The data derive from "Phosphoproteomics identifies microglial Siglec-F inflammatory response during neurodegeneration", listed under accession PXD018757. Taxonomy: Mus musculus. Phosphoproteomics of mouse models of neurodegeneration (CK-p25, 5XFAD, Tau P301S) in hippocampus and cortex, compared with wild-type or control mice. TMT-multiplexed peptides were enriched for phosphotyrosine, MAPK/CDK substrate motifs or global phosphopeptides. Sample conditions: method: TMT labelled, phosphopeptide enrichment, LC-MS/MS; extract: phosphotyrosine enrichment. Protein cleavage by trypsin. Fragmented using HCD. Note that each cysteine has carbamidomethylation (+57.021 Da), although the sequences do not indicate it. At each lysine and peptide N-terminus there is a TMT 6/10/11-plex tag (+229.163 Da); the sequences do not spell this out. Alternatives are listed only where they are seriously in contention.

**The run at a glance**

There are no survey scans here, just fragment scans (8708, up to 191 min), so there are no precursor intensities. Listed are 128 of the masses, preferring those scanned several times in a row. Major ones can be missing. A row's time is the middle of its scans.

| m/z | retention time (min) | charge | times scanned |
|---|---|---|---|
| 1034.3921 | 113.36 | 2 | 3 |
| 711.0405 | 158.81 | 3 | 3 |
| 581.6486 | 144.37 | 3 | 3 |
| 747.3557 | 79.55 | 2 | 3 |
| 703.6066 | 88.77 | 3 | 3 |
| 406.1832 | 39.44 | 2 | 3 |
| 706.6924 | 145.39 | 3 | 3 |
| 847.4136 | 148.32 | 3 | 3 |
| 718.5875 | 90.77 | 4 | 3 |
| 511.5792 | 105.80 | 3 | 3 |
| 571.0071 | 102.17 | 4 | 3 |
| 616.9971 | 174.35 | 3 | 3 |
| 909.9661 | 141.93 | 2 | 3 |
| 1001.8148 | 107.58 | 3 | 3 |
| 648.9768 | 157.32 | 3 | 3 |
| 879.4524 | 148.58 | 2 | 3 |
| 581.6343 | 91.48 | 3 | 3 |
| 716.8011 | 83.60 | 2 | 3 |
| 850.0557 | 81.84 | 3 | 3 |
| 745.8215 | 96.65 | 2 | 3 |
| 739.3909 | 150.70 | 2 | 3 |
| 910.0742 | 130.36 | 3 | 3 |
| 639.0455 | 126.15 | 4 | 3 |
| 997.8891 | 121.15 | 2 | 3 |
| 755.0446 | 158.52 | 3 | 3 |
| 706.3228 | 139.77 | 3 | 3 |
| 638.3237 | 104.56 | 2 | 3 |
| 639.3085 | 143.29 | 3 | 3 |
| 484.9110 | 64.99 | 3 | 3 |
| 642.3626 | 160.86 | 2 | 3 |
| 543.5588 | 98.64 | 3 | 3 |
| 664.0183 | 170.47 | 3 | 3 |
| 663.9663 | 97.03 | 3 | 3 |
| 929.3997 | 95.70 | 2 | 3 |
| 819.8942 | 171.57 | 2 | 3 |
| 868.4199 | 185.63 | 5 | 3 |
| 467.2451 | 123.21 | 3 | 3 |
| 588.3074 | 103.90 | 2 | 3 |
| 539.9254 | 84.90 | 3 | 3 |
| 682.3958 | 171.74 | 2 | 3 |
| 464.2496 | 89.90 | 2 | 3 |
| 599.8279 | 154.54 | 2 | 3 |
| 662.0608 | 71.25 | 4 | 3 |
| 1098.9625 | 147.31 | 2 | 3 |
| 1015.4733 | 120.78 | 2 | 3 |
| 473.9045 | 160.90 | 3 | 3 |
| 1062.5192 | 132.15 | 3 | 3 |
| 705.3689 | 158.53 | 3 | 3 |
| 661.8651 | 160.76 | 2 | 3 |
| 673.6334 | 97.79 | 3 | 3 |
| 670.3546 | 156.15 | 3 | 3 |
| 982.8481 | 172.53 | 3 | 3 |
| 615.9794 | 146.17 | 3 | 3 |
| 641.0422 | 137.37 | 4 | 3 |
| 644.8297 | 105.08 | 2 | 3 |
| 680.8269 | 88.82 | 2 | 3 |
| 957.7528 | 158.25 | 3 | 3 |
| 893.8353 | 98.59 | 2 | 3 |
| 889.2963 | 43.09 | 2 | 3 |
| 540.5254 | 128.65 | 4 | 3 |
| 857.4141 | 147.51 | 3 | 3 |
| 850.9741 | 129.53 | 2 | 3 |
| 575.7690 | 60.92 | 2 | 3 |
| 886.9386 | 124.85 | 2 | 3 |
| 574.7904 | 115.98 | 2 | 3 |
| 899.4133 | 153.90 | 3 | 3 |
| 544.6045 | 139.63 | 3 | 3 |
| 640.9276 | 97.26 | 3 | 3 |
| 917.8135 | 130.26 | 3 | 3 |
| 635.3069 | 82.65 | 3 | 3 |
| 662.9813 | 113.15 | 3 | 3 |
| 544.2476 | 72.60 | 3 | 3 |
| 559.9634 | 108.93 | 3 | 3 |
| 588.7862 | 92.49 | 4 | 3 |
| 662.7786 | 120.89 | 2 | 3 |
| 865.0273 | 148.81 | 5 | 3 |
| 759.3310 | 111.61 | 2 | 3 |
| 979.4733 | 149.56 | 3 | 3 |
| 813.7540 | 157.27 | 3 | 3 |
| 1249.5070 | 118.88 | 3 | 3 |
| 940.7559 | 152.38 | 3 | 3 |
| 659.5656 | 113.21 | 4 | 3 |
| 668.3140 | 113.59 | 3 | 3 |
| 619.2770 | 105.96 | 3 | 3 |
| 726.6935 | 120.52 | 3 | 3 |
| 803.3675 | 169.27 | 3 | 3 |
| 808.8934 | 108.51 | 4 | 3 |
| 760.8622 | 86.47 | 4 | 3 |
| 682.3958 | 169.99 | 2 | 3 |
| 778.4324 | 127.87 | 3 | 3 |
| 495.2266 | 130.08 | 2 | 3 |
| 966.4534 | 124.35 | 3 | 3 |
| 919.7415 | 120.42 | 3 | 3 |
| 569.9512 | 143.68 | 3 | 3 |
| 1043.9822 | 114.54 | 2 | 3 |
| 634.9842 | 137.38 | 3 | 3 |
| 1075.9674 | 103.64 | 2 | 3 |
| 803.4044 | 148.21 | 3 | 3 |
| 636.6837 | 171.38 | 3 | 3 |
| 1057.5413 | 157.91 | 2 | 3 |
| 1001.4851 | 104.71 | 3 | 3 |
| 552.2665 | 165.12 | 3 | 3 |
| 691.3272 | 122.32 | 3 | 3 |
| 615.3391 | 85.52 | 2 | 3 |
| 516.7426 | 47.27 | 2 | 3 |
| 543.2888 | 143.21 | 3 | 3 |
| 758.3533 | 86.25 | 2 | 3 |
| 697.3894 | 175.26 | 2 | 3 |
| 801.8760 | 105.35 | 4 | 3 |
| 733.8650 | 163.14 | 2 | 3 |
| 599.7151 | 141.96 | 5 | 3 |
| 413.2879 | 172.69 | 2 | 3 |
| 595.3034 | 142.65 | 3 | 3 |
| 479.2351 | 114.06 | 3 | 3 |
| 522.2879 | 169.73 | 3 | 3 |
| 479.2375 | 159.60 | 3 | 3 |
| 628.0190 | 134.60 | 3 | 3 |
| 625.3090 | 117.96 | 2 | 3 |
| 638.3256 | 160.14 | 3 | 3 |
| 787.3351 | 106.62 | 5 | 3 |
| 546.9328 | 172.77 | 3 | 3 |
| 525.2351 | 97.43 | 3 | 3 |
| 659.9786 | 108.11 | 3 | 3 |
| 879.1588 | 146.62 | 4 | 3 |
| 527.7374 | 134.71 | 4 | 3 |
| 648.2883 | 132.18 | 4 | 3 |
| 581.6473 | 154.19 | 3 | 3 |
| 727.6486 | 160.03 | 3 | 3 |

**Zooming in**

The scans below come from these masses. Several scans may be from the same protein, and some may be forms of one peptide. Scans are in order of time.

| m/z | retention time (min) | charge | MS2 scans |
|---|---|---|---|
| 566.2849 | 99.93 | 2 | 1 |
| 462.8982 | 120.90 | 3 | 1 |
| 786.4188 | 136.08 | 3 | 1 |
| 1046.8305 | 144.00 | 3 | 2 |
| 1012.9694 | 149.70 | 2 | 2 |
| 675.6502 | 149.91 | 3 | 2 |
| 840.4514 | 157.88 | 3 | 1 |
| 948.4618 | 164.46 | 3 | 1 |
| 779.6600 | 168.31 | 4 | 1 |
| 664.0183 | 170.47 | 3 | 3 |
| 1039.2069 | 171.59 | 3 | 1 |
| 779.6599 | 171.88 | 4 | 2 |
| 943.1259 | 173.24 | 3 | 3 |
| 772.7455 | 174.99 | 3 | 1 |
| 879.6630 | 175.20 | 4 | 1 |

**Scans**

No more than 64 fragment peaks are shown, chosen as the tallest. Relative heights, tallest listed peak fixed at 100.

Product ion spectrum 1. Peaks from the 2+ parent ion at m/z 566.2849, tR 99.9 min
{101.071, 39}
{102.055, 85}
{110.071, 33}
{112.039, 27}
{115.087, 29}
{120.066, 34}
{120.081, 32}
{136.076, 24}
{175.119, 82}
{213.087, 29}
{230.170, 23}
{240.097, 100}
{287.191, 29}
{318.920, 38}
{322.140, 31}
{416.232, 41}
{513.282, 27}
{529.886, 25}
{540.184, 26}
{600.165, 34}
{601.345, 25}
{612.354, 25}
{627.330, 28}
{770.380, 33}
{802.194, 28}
Assignments: y1 at 175.119, b1 at 287.191, b2 at 416.232, b3 at 513.282, b4 at 627.330, Imm-E at 102.055, intact tag at 230.170
Sequence: GEPNTGGDR
Posterior probability: 80%
Protein: Complement decay-accelerating factor, GPI-anchored (Cd55, Q61475), if the peptide is right

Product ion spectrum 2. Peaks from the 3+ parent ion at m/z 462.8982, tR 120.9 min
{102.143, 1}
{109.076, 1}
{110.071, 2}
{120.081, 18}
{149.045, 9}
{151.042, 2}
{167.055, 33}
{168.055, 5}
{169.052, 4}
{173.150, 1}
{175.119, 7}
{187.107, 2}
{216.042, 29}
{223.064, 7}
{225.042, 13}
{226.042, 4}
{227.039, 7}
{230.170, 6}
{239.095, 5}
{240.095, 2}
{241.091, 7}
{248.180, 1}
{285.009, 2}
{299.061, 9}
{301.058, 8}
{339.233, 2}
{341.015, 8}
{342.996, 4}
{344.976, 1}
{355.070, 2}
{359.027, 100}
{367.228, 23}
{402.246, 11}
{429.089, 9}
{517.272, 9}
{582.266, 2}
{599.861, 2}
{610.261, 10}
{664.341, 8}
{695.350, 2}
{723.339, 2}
Assignments: y1 at 175.119, y3 at 402.246, y4 at 517.272, y5 at 664.341, b1 at 367.228, b2 at 610.261, b3 at 723.339, a1 at 339.233, a2 at 582.266, a3 at 695.350, Imm-H at 110.071, Imm-F at 120.081, Imm-Y(ph) at 216.042, intact tag at 230.170
Sequence: HY(+79.97)LFDVQR
Posterior probability: 99%
Protein: ATP synthase peripheral stalk subunit b, mitochondrial (Atp5pb, Q9CQQ7)

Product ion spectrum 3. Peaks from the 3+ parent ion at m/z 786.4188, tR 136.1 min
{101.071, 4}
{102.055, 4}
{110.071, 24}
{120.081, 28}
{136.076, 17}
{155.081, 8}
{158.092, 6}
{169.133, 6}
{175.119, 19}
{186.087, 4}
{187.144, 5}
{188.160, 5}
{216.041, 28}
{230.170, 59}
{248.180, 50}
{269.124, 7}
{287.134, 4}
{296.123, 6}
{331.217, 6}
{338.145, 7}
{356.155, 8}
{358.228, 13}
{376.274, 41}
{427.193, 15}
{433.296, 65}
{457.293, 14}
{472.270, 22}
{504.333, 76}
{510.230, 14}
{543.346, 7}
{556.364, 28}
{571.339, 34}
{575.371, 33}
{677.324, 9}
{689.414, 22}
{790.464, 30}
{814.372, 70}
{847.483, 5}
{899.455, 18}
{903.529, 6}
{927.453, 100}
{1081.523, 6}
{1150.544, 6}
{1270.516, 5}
Assignments: y1 at 376.274, y2 at 433.296, y3 at 504.333, y4 at 575.371, y5 at 689.414, y6 at 790.464, b1 at 358.228, b2 at 472.270, b3 at 571.339, b4 at 814.372, b5 at 927.453, b7 at 1081.523, b8-H2O at 1150.544, a3 at 543.346, a5 at 899.455, int PG at 155.081, int NA-CO at 158.092, int NA at 186.087, int NAT-H2O at 269.124, int NAT at 287.134, int PGSN at 356.155, int PGSNA at 427.193, Imm-Q at 101.071, Imm-Y at 136.076, Imm-Y(ph) at 216.041, intact tag at 230.170
Sequence: QNVY(+79.97)IPGSNATLTNAAGK
Posterior probability: 99%
Protein: Protocadherin gamma-A4 (Pcdhga4, Q91XY4)

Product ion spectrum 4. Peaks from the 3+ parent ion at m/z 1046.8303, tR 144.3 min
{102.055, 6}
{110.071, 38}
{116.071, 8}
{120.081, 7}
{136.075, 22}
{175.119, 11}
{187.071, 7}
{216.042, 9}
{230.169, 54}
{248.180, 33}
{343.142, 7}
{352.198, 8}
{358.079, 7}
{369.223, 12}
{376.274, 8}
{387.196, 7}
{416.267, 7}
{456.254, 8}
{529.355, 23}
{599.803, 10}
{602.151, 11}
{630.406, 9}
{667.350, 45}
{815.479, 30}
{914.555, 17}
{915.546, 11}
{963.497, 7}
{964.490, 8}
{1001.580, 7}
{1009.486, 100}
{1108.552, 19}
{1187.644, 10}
Assignments: y1 at 175.119, y3 at 369.223, y4 at 456.254, y6 at 667.350, y9 at 1009.486, y10 at 1108.552, b2 at 416.267, b3 at 529.355, b4 at 630.406, b7 at 815.479, b8 at 914.555, b9 at 1001.580, b11 at 1187.644, y3-NH3 at 352.198, int GE at 187.071, int PMN at 343.142, int NY(+79.97) at 358.079, int DENY(+79.97) at 602.151, Imm-E at 102.055, Imm-Y at 136.075, Imm-Y(ph) at 216.042, intact tag at 230.169
Sequence: SVLTAGGVSGEELDENY(+79.97)VPMNPNSPPR
Posterior probability: 99%
Protein: GRB2-associated-binding protein 1 (Gab1, Q9QYY0)

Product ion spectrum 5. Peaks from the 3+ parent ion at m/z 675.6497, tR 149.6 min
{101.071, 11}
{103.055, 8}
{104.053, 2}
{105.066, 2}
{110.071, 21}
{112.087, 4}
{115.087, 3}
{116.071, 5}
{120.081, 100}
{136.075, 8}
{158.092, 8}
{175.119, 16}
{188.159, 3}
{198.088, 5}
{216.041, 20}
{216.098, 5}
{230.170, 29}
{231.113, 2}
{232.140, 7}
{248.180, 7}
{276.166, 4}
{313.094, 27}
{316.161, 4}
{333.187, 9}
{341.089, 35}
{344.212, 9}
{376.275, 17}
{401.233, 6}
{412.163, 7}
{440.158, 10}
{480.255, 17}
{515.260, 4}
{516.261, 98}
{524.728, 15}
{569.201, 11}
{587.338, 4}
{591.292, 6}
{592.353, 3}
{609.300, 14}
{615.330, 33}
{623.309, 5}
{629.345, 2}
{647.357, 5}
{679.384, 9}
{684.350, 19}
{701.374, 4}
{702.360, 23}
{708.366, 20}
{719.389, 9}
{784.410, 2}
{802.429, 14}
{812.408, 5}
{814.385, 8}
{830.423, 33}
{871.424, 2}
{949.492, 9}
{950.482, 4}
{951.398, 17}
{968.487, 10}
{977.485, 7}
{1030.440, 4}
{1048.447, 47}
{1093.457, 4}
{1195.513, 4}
Assignments: y1 at 175.119, y2 at 232.140, y3 at 333.187, y4 at 480.255, y5 at 609.300, y6 at 708.366, y7 at 951.398, y8 at 1048.447, y8++ at 524.728, y9 at 1195.513, b1 at 344.212, b2 at 401.233, b3 at 516.261, b4 at 615.330, b5 at 702.360, b6 at 830.423, b7 at 977.485, y1-NH3 at 158.092, y3-NH3 at 316.161, y5-H2O at 591.292, y8-H2O at 1030.440, b5-H2O at 684.350, b6-H2O at 812.408, a4 at 587.338, a6 at 802.429, a7 at 949.492, int SQ-H2O at 198.088, int SQ at 216.098, int PY(+79.97)-CO at 313.094, int PY(+79.97) at 341.089, int PY(+79.97)V at 440.158, int PY(+79.97)VE at 569.201, Imm-Q at 101.071, Imm-R-NH3 at 112.087, Imm-F at 120.081, Imm-Y at 136.075, Imm-Y(ph) at 216.041, intact tag at 230.170
Sequence: NGDVSQFPY(+79.97)VEFTGR
Posterior probability: 99%
Protein: Transmembrane protein 106B (Tmem106b, Q80X71)

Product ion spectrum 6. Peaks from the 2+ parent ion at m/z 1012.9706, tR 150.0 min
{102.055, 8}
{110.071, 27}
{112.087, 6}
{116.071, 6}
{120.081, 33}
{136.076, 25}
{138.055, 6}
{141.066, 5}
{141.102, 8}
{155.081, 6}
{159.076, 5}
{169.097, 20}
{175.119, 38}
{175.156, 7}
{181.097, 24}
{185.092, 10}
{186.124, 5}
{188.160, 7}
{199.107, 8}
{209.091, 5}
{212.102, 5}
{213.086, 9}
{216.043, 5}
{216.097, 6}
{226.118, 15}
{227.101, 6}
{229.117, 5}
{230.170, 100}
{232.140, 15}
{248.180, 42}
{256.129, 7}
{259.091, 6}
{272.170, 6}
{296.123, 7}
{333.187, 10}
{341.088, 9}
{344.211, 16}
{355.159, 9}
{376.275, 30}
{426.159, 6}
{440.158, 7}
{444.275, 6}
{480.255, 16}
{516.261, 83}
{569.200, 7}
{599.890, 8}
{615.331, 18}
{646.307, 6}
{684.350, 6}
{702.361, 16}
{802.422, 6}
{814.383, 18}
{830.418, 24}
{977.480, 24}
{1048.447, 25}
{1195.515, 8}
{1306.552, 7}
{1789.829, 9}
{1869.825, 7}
The same neutral mass as scan 5, at another charge and at about the same time. The peaks in common include that scan's b6, b7, y1, y2, y3, y4, y8 and y9.
Assignments: y1 at 175.119, y2 at 232.140, y3 at 333.187, y4 at 480.255, y8 at 1048.447, y9 at 1195.515, b1 at 344.211, b3 at 516.261, b4 at 615.331, b5 at 702.361, b6 at 830.418, b7 at 977.480, y10-NH3 at 1306.552, b5-H2O at 684.350, a6 at 802.422, int TG-H2O at 141.066, int TG at 159.076, int SQ at 216.097, int VE at 229.117, int PY(+79.97) at 341.088, int PY(+79.97)V at 440.158, int PY(+79.97)VE at 569.200, Imm-E at 102.055, Imm-R-NH3 at 112.087, Imm-F at 120.081, Imm-Y at 136.076, Imm-Y(ph) at 216.043, intact tag at 230.170
Sequence: NGDVSQFPY(+79.97)VEFTGR
Posterior probability: 99%
Protein: Transmembrane protein 106B (Tmem106b, Q80X71)

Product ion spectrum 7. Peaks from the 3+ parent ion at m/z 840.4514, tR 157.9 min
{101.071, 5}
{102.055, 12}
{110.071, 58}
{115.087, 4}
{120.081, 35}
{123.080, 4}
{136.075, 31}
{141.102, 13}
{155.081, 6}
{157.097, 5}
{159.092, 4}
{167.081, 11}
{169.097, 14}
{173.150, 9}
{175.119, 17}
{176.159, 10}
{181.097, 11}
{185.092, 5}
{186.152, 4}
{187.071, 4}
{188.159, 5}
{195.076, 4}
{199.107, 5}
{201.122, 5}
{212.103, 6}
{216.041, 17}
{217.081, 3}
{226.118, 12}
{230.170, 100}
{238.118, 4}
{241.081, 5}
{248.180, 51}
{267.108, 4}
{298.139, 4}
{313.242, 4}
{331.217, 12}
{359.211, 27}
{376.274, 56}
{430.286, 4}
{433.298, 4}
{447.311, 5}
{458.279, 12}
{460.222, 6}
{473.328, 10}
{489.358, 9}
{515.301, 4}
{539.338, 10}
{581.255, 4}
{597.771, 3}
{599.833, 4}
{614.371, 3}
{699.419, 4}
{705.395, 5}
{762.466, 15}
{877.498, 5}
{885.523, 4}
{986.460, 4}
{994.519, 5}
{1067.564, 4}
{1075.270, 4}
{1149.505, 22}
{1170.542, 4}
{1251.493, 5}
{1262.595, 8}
Assignments: y1 at 376.274, y2 at 489.358, y4 at 762.466, y5 at 877.498, b1 at 359.211, b2 at 458.279, b3 at 515.301, b4 at 614.371, y12-NH3++ at 994.519, a1 at 331.217, a2 at 430.286, Imm-E at 102.055, Imm-Y at 136.075, Imm-W at 159.092, Imm-Y(ph) at 216.041, intact tag at 230.170
Sequence: EVGVY(+79.97)EALKDDSWLK
Posterior probability: 99%
Protein: Malate dehydrogenase, cytoplasmic (Mdh1, P14152)

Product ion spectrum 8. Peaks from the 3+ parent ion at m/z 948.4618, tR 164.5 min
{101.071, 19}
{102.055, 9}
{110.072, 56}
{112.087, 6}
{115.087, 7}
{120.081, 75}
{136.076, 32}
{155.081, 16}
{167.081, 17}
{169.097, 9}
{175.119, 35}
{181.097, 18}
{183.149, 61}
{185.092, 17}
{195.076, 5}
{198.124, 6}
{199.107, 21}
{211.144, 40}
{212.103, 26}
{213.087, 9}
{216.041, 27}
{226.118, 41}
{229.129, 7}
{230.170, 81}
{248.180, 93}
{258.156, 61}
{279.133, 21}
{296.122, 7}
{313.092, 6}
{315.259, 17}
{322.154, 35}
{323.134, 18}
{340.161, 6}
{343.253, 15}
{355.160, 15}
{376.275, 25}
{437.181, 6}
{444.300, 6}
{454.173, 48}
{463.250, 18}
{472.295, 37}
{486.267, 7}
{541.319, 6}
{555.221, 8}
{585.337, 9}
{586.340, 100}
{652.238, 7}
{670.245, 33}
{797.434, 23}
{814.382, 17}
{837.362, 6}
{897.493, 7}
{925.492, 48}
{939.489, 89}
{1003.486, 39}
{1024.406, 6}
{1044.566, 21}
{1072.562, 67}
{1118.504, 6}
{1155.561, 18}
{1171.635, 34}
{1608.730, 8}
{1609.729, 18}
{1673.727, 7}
Assignments: y1 at 175.119, y2 at 322.154, y3 at 437.181, y8 at 1003.486, y9 at 1118.504, b1 at 343.253, b2 at 472.295, b3 at 586.340, b5 at 797.434, b6 at 925.492, b7 at 1072.562, b8 at 1171.635, y2-CH4SO at 258.156, y4-CH4SO at 486.267, y5-CH4SO at 585.337, y8-CH4SO at 939.489, y10-CH4SO at 1155.561, y13-CH4SO at 1608.730, a1 at 315.259, a2 at 444.300, a6 at 897.493, a7 at 1044.566, int PNQ at 340.161, int PQE at 355.160, int PLY(+79.97) at 454.173, int PLY(+79.97)T at 555.221, int PLY(+79.97)TD at 670.245, Imm-Q at 101.071, Imm-E at 102.055, Imm-R-NH3 at 112.087, Imm-F at 120.081, Imm-Y at 136.076, Imm-Y(ph) at 216.041, intact tag at 230.170
Sequence: IENPNQFVPLY(+79.97)TDPQEVLDM(+15.99)R
Posterior probability: 85%
Next best: IENPNQFVPLYT(+79.97)DPQEVLDM(+15.99)R, probability 10%
Protein: Beta-adducin (Add2, Q9QYB8)

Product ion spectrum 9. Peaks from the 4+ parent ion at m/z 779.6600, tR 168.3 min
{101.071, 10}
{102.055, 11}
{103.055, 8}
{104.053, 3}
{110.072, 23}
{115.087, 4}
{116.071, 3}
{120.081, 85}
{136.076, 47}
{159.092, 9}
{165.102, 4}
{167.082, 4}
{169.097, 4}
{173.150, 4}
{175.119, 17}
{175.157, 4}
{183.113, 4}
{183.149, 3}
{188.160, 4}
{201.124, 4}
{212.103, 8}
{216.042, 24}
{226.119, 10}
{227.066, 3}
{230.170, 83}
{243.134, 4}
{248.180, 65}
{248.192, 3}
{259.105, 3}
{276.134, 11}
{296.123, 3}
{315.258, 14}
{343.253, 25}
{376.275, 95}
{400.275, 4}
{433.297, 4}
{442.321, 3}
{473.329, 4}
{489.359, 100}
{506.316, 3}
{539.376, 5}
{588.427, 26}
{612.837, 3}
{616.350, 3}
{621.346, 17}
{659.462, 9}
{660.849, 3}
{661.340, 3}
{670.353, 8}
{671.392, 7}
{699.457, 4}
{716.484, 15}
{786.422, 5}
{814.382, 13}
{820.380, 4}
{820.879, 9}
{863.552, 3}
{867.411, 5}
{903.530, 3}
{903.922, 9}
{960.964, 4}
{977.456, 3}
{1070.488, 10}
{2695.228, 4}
Assignments: y1 at 376.275, y2 at 489.359, y3 at 588.427, y4 at 716.484, y5 at 863.552, b1 at 343.253, b2 at 506.316, b3 at 621.346, b5 at 867.411, b6++ at 612.837, b7++ at 670.353, b9++ at 820.380, b12++ at 977.456, b14++ at 1070.488, y4-NH3 at 699.457, b7-H2O++ at 661.340, a1 at 315.258, int IS-H2O at 183.113, int IS at 201.124, int EL at 243.134, int SNG at 259.105, int FQ at 276.134, Imm-Q at 101.071, Imm-E at 102.055, Imm-M at 104.053, Imm-F at 120.081, Imm-Y at 136.076, Imm-Y(ph) at 216.042, intact tag at 230.170
Sequence: IYDMDKDGY(+79.97)ISNGELFQVLK
Posterior probability: 98%
Protein: Calcineurin subunit B type 1 (Ppp3r1, Q63810)

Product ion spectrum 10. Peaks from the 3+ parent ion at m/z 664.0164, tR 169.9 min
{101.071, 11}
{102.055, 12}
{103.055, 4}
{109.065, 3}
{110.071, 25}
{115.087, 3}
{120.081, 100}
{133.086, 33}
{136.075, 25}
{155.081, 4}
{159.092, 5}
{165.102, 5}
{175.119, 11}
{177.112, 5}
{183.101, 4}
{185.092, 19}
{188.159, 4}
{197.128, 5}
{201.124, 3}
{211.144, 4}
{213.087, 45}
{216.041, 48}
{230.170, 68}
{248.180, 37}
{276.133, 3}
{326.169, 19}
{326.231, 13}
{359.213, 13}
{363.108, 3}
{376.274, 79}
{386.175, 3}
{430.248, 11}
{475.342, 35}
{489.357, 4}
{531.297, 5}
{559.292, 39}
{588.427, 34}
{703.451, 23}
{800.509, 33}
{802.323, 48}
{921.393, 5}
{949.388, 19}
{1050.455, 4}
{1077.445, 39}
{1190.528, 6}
Assignments: y1 at 376.274, y2 at 475.342, y3 at 588.427, y4 at 703.451, y5 at 800.509, b1 at 359.213, b2 at 430.248, b3 at 559.292, b4 at 802.323, b5 at 949.388, b6 at 1077.445, b7 at 1190.528, a3 at 531.297, a5 at 921.393, int PD-CO at 185.092, int LP at 211.144, int PD at 213.087, int FQ at 276.133, int LPD at 326.169, Imm-Q at 101.071, Imm-E at 102.055, Imm-F at 120.081, Imm-Y at 136.075, Imm-Y(ph) at 216.041, intact tag at 230.170
Sequence: EAEY(+79.97)FQLPDLVK
Posterior probability: 99%
Protein: BTB/POZ domain-containing protein KCTD16 (Kctd16, Q5DTY9)

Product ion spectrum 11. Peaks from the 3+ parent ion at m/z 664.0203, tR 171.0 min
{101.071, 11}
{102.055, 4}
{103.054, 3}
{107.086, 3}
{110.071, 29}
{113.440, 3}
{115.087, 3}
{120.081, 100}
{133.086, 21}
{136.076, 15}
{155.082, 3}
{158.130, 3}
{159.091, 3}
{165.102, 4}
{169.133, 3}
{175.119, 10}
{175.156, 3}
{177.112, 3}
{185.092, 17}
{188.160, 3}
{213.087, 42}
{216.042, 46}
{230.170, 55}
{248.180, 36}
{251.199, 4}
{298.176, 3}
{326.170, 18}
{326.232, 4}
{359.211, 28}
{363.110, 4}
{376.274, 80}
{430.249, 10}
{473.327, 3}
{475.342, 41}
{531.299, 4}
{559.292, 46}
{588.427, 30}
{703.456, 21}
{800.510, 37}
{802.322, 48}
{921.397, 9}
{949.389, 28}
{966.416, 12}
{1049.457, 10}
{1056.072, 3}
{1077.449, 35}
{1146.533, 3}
The same precursor as scan 10. Recurring here: scan 10's b4, b5, b6, y1, y2, y3, y4 and y5.
Assignments: y1 at 376.274, y2 at 475.342, y3 at 588.427, y4 at 703.456, y5 at 800.510, b1 at 359.211, b2 at 430.249, b3 at 559.292, b4 at 802.322, b5 at 949.389, b6 at 1077.449, a3 at 531.299, a5 at 921.397, a6 at 1049.457, int PD-CO at 185.092, int PD at 213.087, int LPD at 326.170, Imm-Q at 101.071, Imm-E at 102.055, Imm-F at 120.081, Imm-Y at 136.076, Imm-Y(ph) at 216.042, intact tag at 230.170
Sequence: EAEY(+79.97)FQLPDLVK
Posterior probability: 99%
Protein: BTB/POZ domain-containing protein KCTD16 (Kctd16, Q5DTY9)

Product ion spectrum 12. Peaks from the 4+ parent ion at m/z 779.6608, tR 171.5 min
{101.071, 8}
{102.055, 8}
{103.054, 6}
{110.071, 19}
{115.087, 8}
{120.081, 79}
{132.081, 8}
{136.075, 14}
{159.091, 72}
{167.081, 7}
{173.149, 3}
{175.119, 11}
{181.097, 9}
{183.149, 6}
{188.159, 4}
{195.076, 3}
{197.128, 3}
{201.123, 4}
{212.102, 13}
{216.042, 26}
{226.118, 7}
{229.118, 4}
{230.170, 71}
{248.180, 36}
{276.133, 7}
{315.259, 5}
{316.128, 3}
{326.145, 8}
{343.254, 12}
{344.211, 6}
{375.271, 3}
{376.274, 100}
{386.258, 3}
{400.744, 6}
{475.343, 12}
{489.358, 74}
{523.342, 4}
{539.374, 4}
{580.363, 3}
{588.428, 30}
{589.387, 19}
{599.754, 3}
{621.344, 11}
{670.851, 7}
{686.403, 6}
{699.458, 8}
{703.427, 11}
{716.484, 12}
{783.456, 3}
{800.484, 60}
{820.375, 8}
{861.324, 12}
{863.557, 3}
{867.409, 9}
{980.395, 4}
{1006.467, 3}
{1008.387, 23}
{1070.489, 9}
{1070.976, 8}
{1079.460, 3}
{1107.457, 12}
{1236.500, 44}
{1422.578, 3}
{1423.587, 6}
Same precursor as scan 9, but 3 min later. The peaks in common include that scan's b5, b9++, b14++, y1, y2, y3, y4 and y5.
Assignments: y1 at 376.274, y2 at 489.358, y3 at 588.428, y4 at 716.484, y5 at 863.557, b1 at 343.254, b3 at 621.344, b5 at 867.409, b9++ at 820.375, b14++ at 1070.489, y4-NH3 at 699.458, a1 at 315.259, Imm-Q at 101.071, Imm-E at 102.055, Imm-F at 120.081, Imm-Y at 136.075, Imm-Y(ph) at 216.042, intact tag at 230.170
Sequence: IYDMDKDGY(+79.97)ISNGELFQVLK
Posterior probability: 98%
Protein: Calcineurin subunit B type 1 (Ppp3r1, Q63810)

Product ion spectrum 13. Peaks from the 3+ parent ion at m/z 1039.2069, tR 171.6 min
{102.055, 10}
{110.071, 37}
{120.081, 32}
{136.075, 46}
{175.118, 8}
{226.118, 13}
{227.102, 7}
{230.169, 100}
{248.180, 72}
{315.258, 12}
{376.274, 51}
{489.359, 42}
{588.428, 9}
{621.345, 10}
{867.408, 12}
Same neutral mass as scan 9, in a different charge state, but 3 min later. Shared peaks include that scan's b3, b5, y1, y2 and y3.
Assignments: y1 at 376.274, y2 at 489.359, y3 at 588.428, b3 at 621.345, b5 at 867.408, a1 at 315.258, Imm-E at 102.055, Imm-F at 120.081, Imm-Y at 136.075, intact tag at 230.169
Sequence: IYDMDKDGY(+79.97)ISNGELFQVLK
Posterior probability: 80%
Next best: IYDMDKDGYIS(+79.97)NGELFQVLK, probability 5%
Protein: Calcineurin subunit B type 1 (Ppp3r1, Q63810)

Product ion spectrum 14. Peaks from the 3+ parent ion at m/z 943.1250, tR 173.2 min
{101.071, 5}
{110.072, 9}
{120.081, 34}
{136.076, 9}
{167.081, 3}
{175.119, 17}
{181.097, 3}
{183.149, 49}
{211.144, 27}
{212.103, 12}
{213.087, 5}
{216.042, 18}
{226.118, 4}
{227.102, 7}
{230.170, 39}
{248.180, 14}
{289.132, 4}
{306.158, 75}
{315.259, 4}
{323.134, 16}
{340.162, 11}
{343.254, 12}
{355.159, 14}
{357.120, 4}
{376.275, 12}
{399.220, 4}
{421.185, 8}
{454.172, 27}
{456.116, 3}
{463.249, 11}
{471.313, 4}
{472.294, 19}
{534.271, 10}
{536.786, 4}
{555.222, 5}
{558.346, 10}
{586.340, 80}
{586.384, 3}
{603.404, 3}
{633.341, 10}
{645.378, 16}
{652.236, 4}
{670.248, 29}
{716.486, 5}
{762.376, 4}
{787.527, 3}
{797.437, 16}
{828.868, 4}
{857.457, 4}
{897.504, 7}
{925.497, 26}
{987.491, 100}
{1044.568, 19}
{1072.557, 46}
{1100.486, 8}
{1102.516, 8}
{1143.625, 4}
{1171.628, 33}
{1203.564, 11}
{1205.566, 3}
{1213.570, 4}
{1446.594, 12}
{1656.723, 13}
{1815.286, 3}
Relative to scan 8, the neutral mass is about 16.01 Da lighter. Shared peaks include that scan's b1, b2, b3, b5, b6, b7, b8 and y1. Shifted by that mass: that scan's y8 to 987.491, y9 to 1102.516.
Assignments: y1 at 175.119, y2 at 306.158, y3 at 421.185, y4 at 534.271, y5 at 633.341, y6 at 762.376, y8 at 987.491, y9 at 1102.516, y10 at 1203.564, y11 at 1446.594, y13 at 1656.723, y13++ at 828.868, b1 at 343.254, b2 at 472.294, b3 at 586.340, b5 at 797.437, b6 at 925.497, b7 at 1072.557, b8 at 1171.628, y2-NH3 at 289.132, a1 at 315.259, a3 at 558.346, a7 at 1044.568, int PL-CO at 183.149, int PL at 211.144, int NP at 212.103, int DP at 213.087, int PQ at 226.118, int PNQ at 340.162, int PQE at 355.159, int LY(+79.97) at 357.120, int PLY(+79.97) at 454.172, int PLY(+79.97)T at 555.222, int PLY(+79.97)TD at 670.248, Imm-Q at 101.071, Imm-F at 120.081, Imm-Y at 136.076, Imm-Y(ph) at 216.042, intact tag at 230.170
Sequence: IENPNQFVPLY(+79.97)TDPQEVLDMR
Posterior probability: 99%
Protein: Beta-adducin (Add2, Q9QYB8)

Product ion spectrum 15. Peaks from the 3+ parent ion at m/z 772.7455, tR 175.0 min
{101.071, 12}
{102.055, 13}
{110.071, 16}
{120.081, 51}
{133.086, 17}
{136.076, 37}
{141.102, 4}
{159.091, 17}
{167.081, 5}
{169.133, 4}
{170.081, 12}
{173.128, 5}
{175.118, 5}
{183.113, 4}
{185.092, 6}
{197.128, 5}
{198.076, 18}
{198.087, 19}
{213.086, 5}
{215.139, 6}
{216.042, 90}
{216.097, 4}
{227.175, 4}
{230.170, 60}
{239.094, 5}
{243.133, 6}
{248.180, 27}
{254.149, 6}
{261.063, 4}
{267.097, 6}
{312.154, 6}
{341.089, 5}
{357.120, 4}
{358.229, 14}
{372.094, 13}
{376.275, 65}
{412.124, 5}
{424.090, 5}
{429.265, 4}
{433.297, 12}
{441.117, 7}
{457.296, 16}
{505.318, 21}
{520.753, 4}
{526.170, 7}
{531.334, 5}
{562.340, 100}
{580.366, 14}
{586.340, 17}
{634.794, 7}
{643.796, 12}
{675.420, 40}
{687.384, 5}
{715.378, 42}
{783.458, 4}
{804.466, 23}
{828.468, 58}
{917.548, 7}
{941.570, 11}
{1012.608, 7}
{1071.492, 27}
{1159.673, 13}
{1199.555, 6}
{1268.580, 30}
Assignments: y1 at 376.275, y2 at 505.318, y3 at 562.340, y4 at 675.420, y5 at 804.466, y6 at 917.548, b1 at 358.229, b2 at 457.296, b3 at 586.340, b4 at 715.378, b5 at 828.468, b6 at 1071.492, b7 at 1199.555, b8-H2O at 1268.580, a4 at 687.384, int QS-H2O at 198.087, int EL-CO at 215.139, int QS at 216.097, int LL at 227.175, int EL at 243.133, int LY(+79.97) at 357.120, int Y(+79.97)Q at 372.094, Imm-Q at 101.071, Imm-E at 102.055, Imm-Y at 136.076, Imm-Y(ph) at 216.042, intact tag at 230.170
Sequence: QVEELY(+79.97)QSLLELGEK
Posterior probability: 99%
Protein: Spectrin alpha chain, non-erythrocytic 1 (Sptan1, P16546)

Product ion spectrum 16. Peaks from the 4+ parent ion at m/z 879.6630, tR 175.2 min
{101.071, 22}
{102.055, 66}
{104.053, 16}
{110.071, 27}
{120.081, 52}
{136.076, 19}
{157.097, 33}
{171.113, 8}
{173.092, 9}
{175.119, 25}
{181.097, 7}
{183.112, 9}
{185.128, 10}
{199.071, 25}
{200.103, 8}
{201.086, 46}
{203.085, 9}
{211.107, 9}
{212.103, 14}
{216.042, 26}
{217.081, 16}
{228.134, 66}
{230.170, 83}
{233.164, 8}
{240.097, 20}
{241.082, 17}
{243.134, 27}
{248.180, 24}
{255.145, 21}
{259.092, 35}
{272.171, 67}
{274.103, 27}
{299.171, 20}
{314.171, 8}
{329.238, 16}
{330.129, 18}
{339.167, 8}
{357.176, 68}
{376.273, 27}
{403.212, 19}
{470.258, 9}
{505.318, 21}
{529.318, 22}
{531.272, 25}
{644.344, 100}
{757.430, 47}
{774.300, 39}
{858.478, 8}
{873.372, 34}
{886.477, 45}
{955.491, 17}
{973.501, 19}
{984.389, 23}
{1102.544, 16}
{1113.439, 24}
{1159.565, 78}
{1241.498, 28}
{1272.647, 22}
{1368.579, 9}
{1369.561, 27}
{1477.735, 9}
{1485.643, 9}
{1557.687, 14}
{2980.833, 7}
Assignments: y1 at 175.119, y2 at 272.171, y3 at 403.212, y5 at 531.272, y6 at 774.300, y7 at 873.372, y12 at 1485.643, b1 at 329.238, b3 at 529.318, b4 at 644.344, b5 at 757.430, b6 at 886.477, b7 at 973.501, b8 at 1102.544, b9 at 1159.565, b10 at 1272.647, y2-NH3 at 255.145, y9-NH3 at 1113.439, y10-NH3 at 1241.498, y11-H2O at 1368.579, y11-NH3 at 1369.561, b7-H2O at 955.491, a6 at 858.478, int GL at 171.113, int AE-CO at 173.092, int ES-H2O at 199.071, int QA at 200.103, int AE at 201.086, int MA at 203.085, int ES at 217.081, int VQ at 228.134, int EE-H2O at 241.082, int LE at 243.134, int EE at 259.092, int SEG at 274.103, int VQA at 299.171, int AEE at 330.129, int EVQ-H2O at 339.167, int EVQ at 357.176, Imm-Q at 101.071, Imm-E at 102.055, Imm-M at 104.053, Imm-Y at 136.076, Imm-Y(ph) at 216.042, intact tag at 230.170
Sequence: VAEDLESEGLMAEEVQAVQQQEVY(+79.97)GAMPR
Posterior probability: 99%
Protein: Spectrin alpha chain, non-erythrocytic 1 (Sptan1, P16546)

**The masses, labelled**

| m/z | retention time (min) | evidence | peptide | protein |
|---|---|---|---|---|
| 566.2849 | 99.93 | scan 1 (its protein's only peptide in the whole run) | GEPNTGGDR (uncertain) | Cd55, if the peptide is right (rests on one peptide) |
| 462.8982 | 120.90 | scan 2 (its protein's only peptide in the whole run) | HY(+79.97)LFDVQR | Atp5pb (rests on one peptide) |
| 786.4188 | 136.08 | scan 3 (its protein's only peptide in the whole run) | QNVY(+79.97)IPGSNATLTNAAGK | Pcdhga4 (rests on one peptide) |
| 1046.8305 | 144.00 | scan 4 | SVLTAGGVSGEELDENY(+79.97)VPMNPNSPPR | Gab1 |
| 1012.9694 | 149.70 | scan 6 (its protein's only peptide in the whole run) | NGDVSQFPY(+79.97)VEFTGR | Tmem106b (rests on one peptide) |
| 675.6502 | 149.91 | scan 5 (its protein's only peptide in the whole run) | NGDVSQFPY(+79.97)VEFTGR | Tmem106b (rests on one peptide) |
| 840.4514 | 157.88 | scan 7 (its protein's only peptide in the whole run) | EVGVY(+79.97)EALKDDSWLK | Mdh1 (rests on one peptide) |
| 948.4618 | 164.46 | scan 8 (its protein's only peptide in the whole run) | IENPNQFVPLY(+79.97)TDPQEVLDM(+15.99)R (site uncertain) | Add2 (rests on one peptide) |
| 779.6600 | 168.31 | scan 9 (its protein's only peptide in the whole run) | IYDMDKDGY(+79.97)ISNGELFQVLK | Ppp3r1 (rests on one peptide) |
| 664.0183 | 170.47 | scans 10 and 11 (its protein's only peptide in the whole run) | EAEY(+79.97)FQLPDLVK | Kctd16 (rests on one peptide) |
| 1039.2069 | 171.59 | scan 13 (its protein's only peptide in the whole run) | IYDMDKDGY(+79.97)ISNGELFQVLK (site uncertain) | Ppp3r1 (rests on one peptide) |
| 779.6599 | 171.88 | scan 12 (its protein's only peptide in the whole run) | IYDMDKDGY(+79.97)ISNGELFQVLK | Ppp3r1 (rests on one peptide) |
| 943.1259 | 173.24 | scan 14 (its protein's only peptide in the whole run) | IENPNQFVPLY(+79.97)TDPQEVLDMR | Add2 (rests on one peptide) |
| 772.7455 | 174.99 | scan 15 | QVEELY(+79.97)QSLLELGEK | Sptan1 |
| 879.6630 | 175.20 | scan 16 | VAEDLESEGLMAEEVQAVQQQEVY(+79.97)GAMPR | Sptan1 |

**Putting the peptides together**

- Scans 15 and 16: 2 peptides of Spectrin alpha chain, non-erythrocytic 1 (Sptan1, P16546). These scans cover residues 1068-1082 and 1153-1181 of its 2472 residues.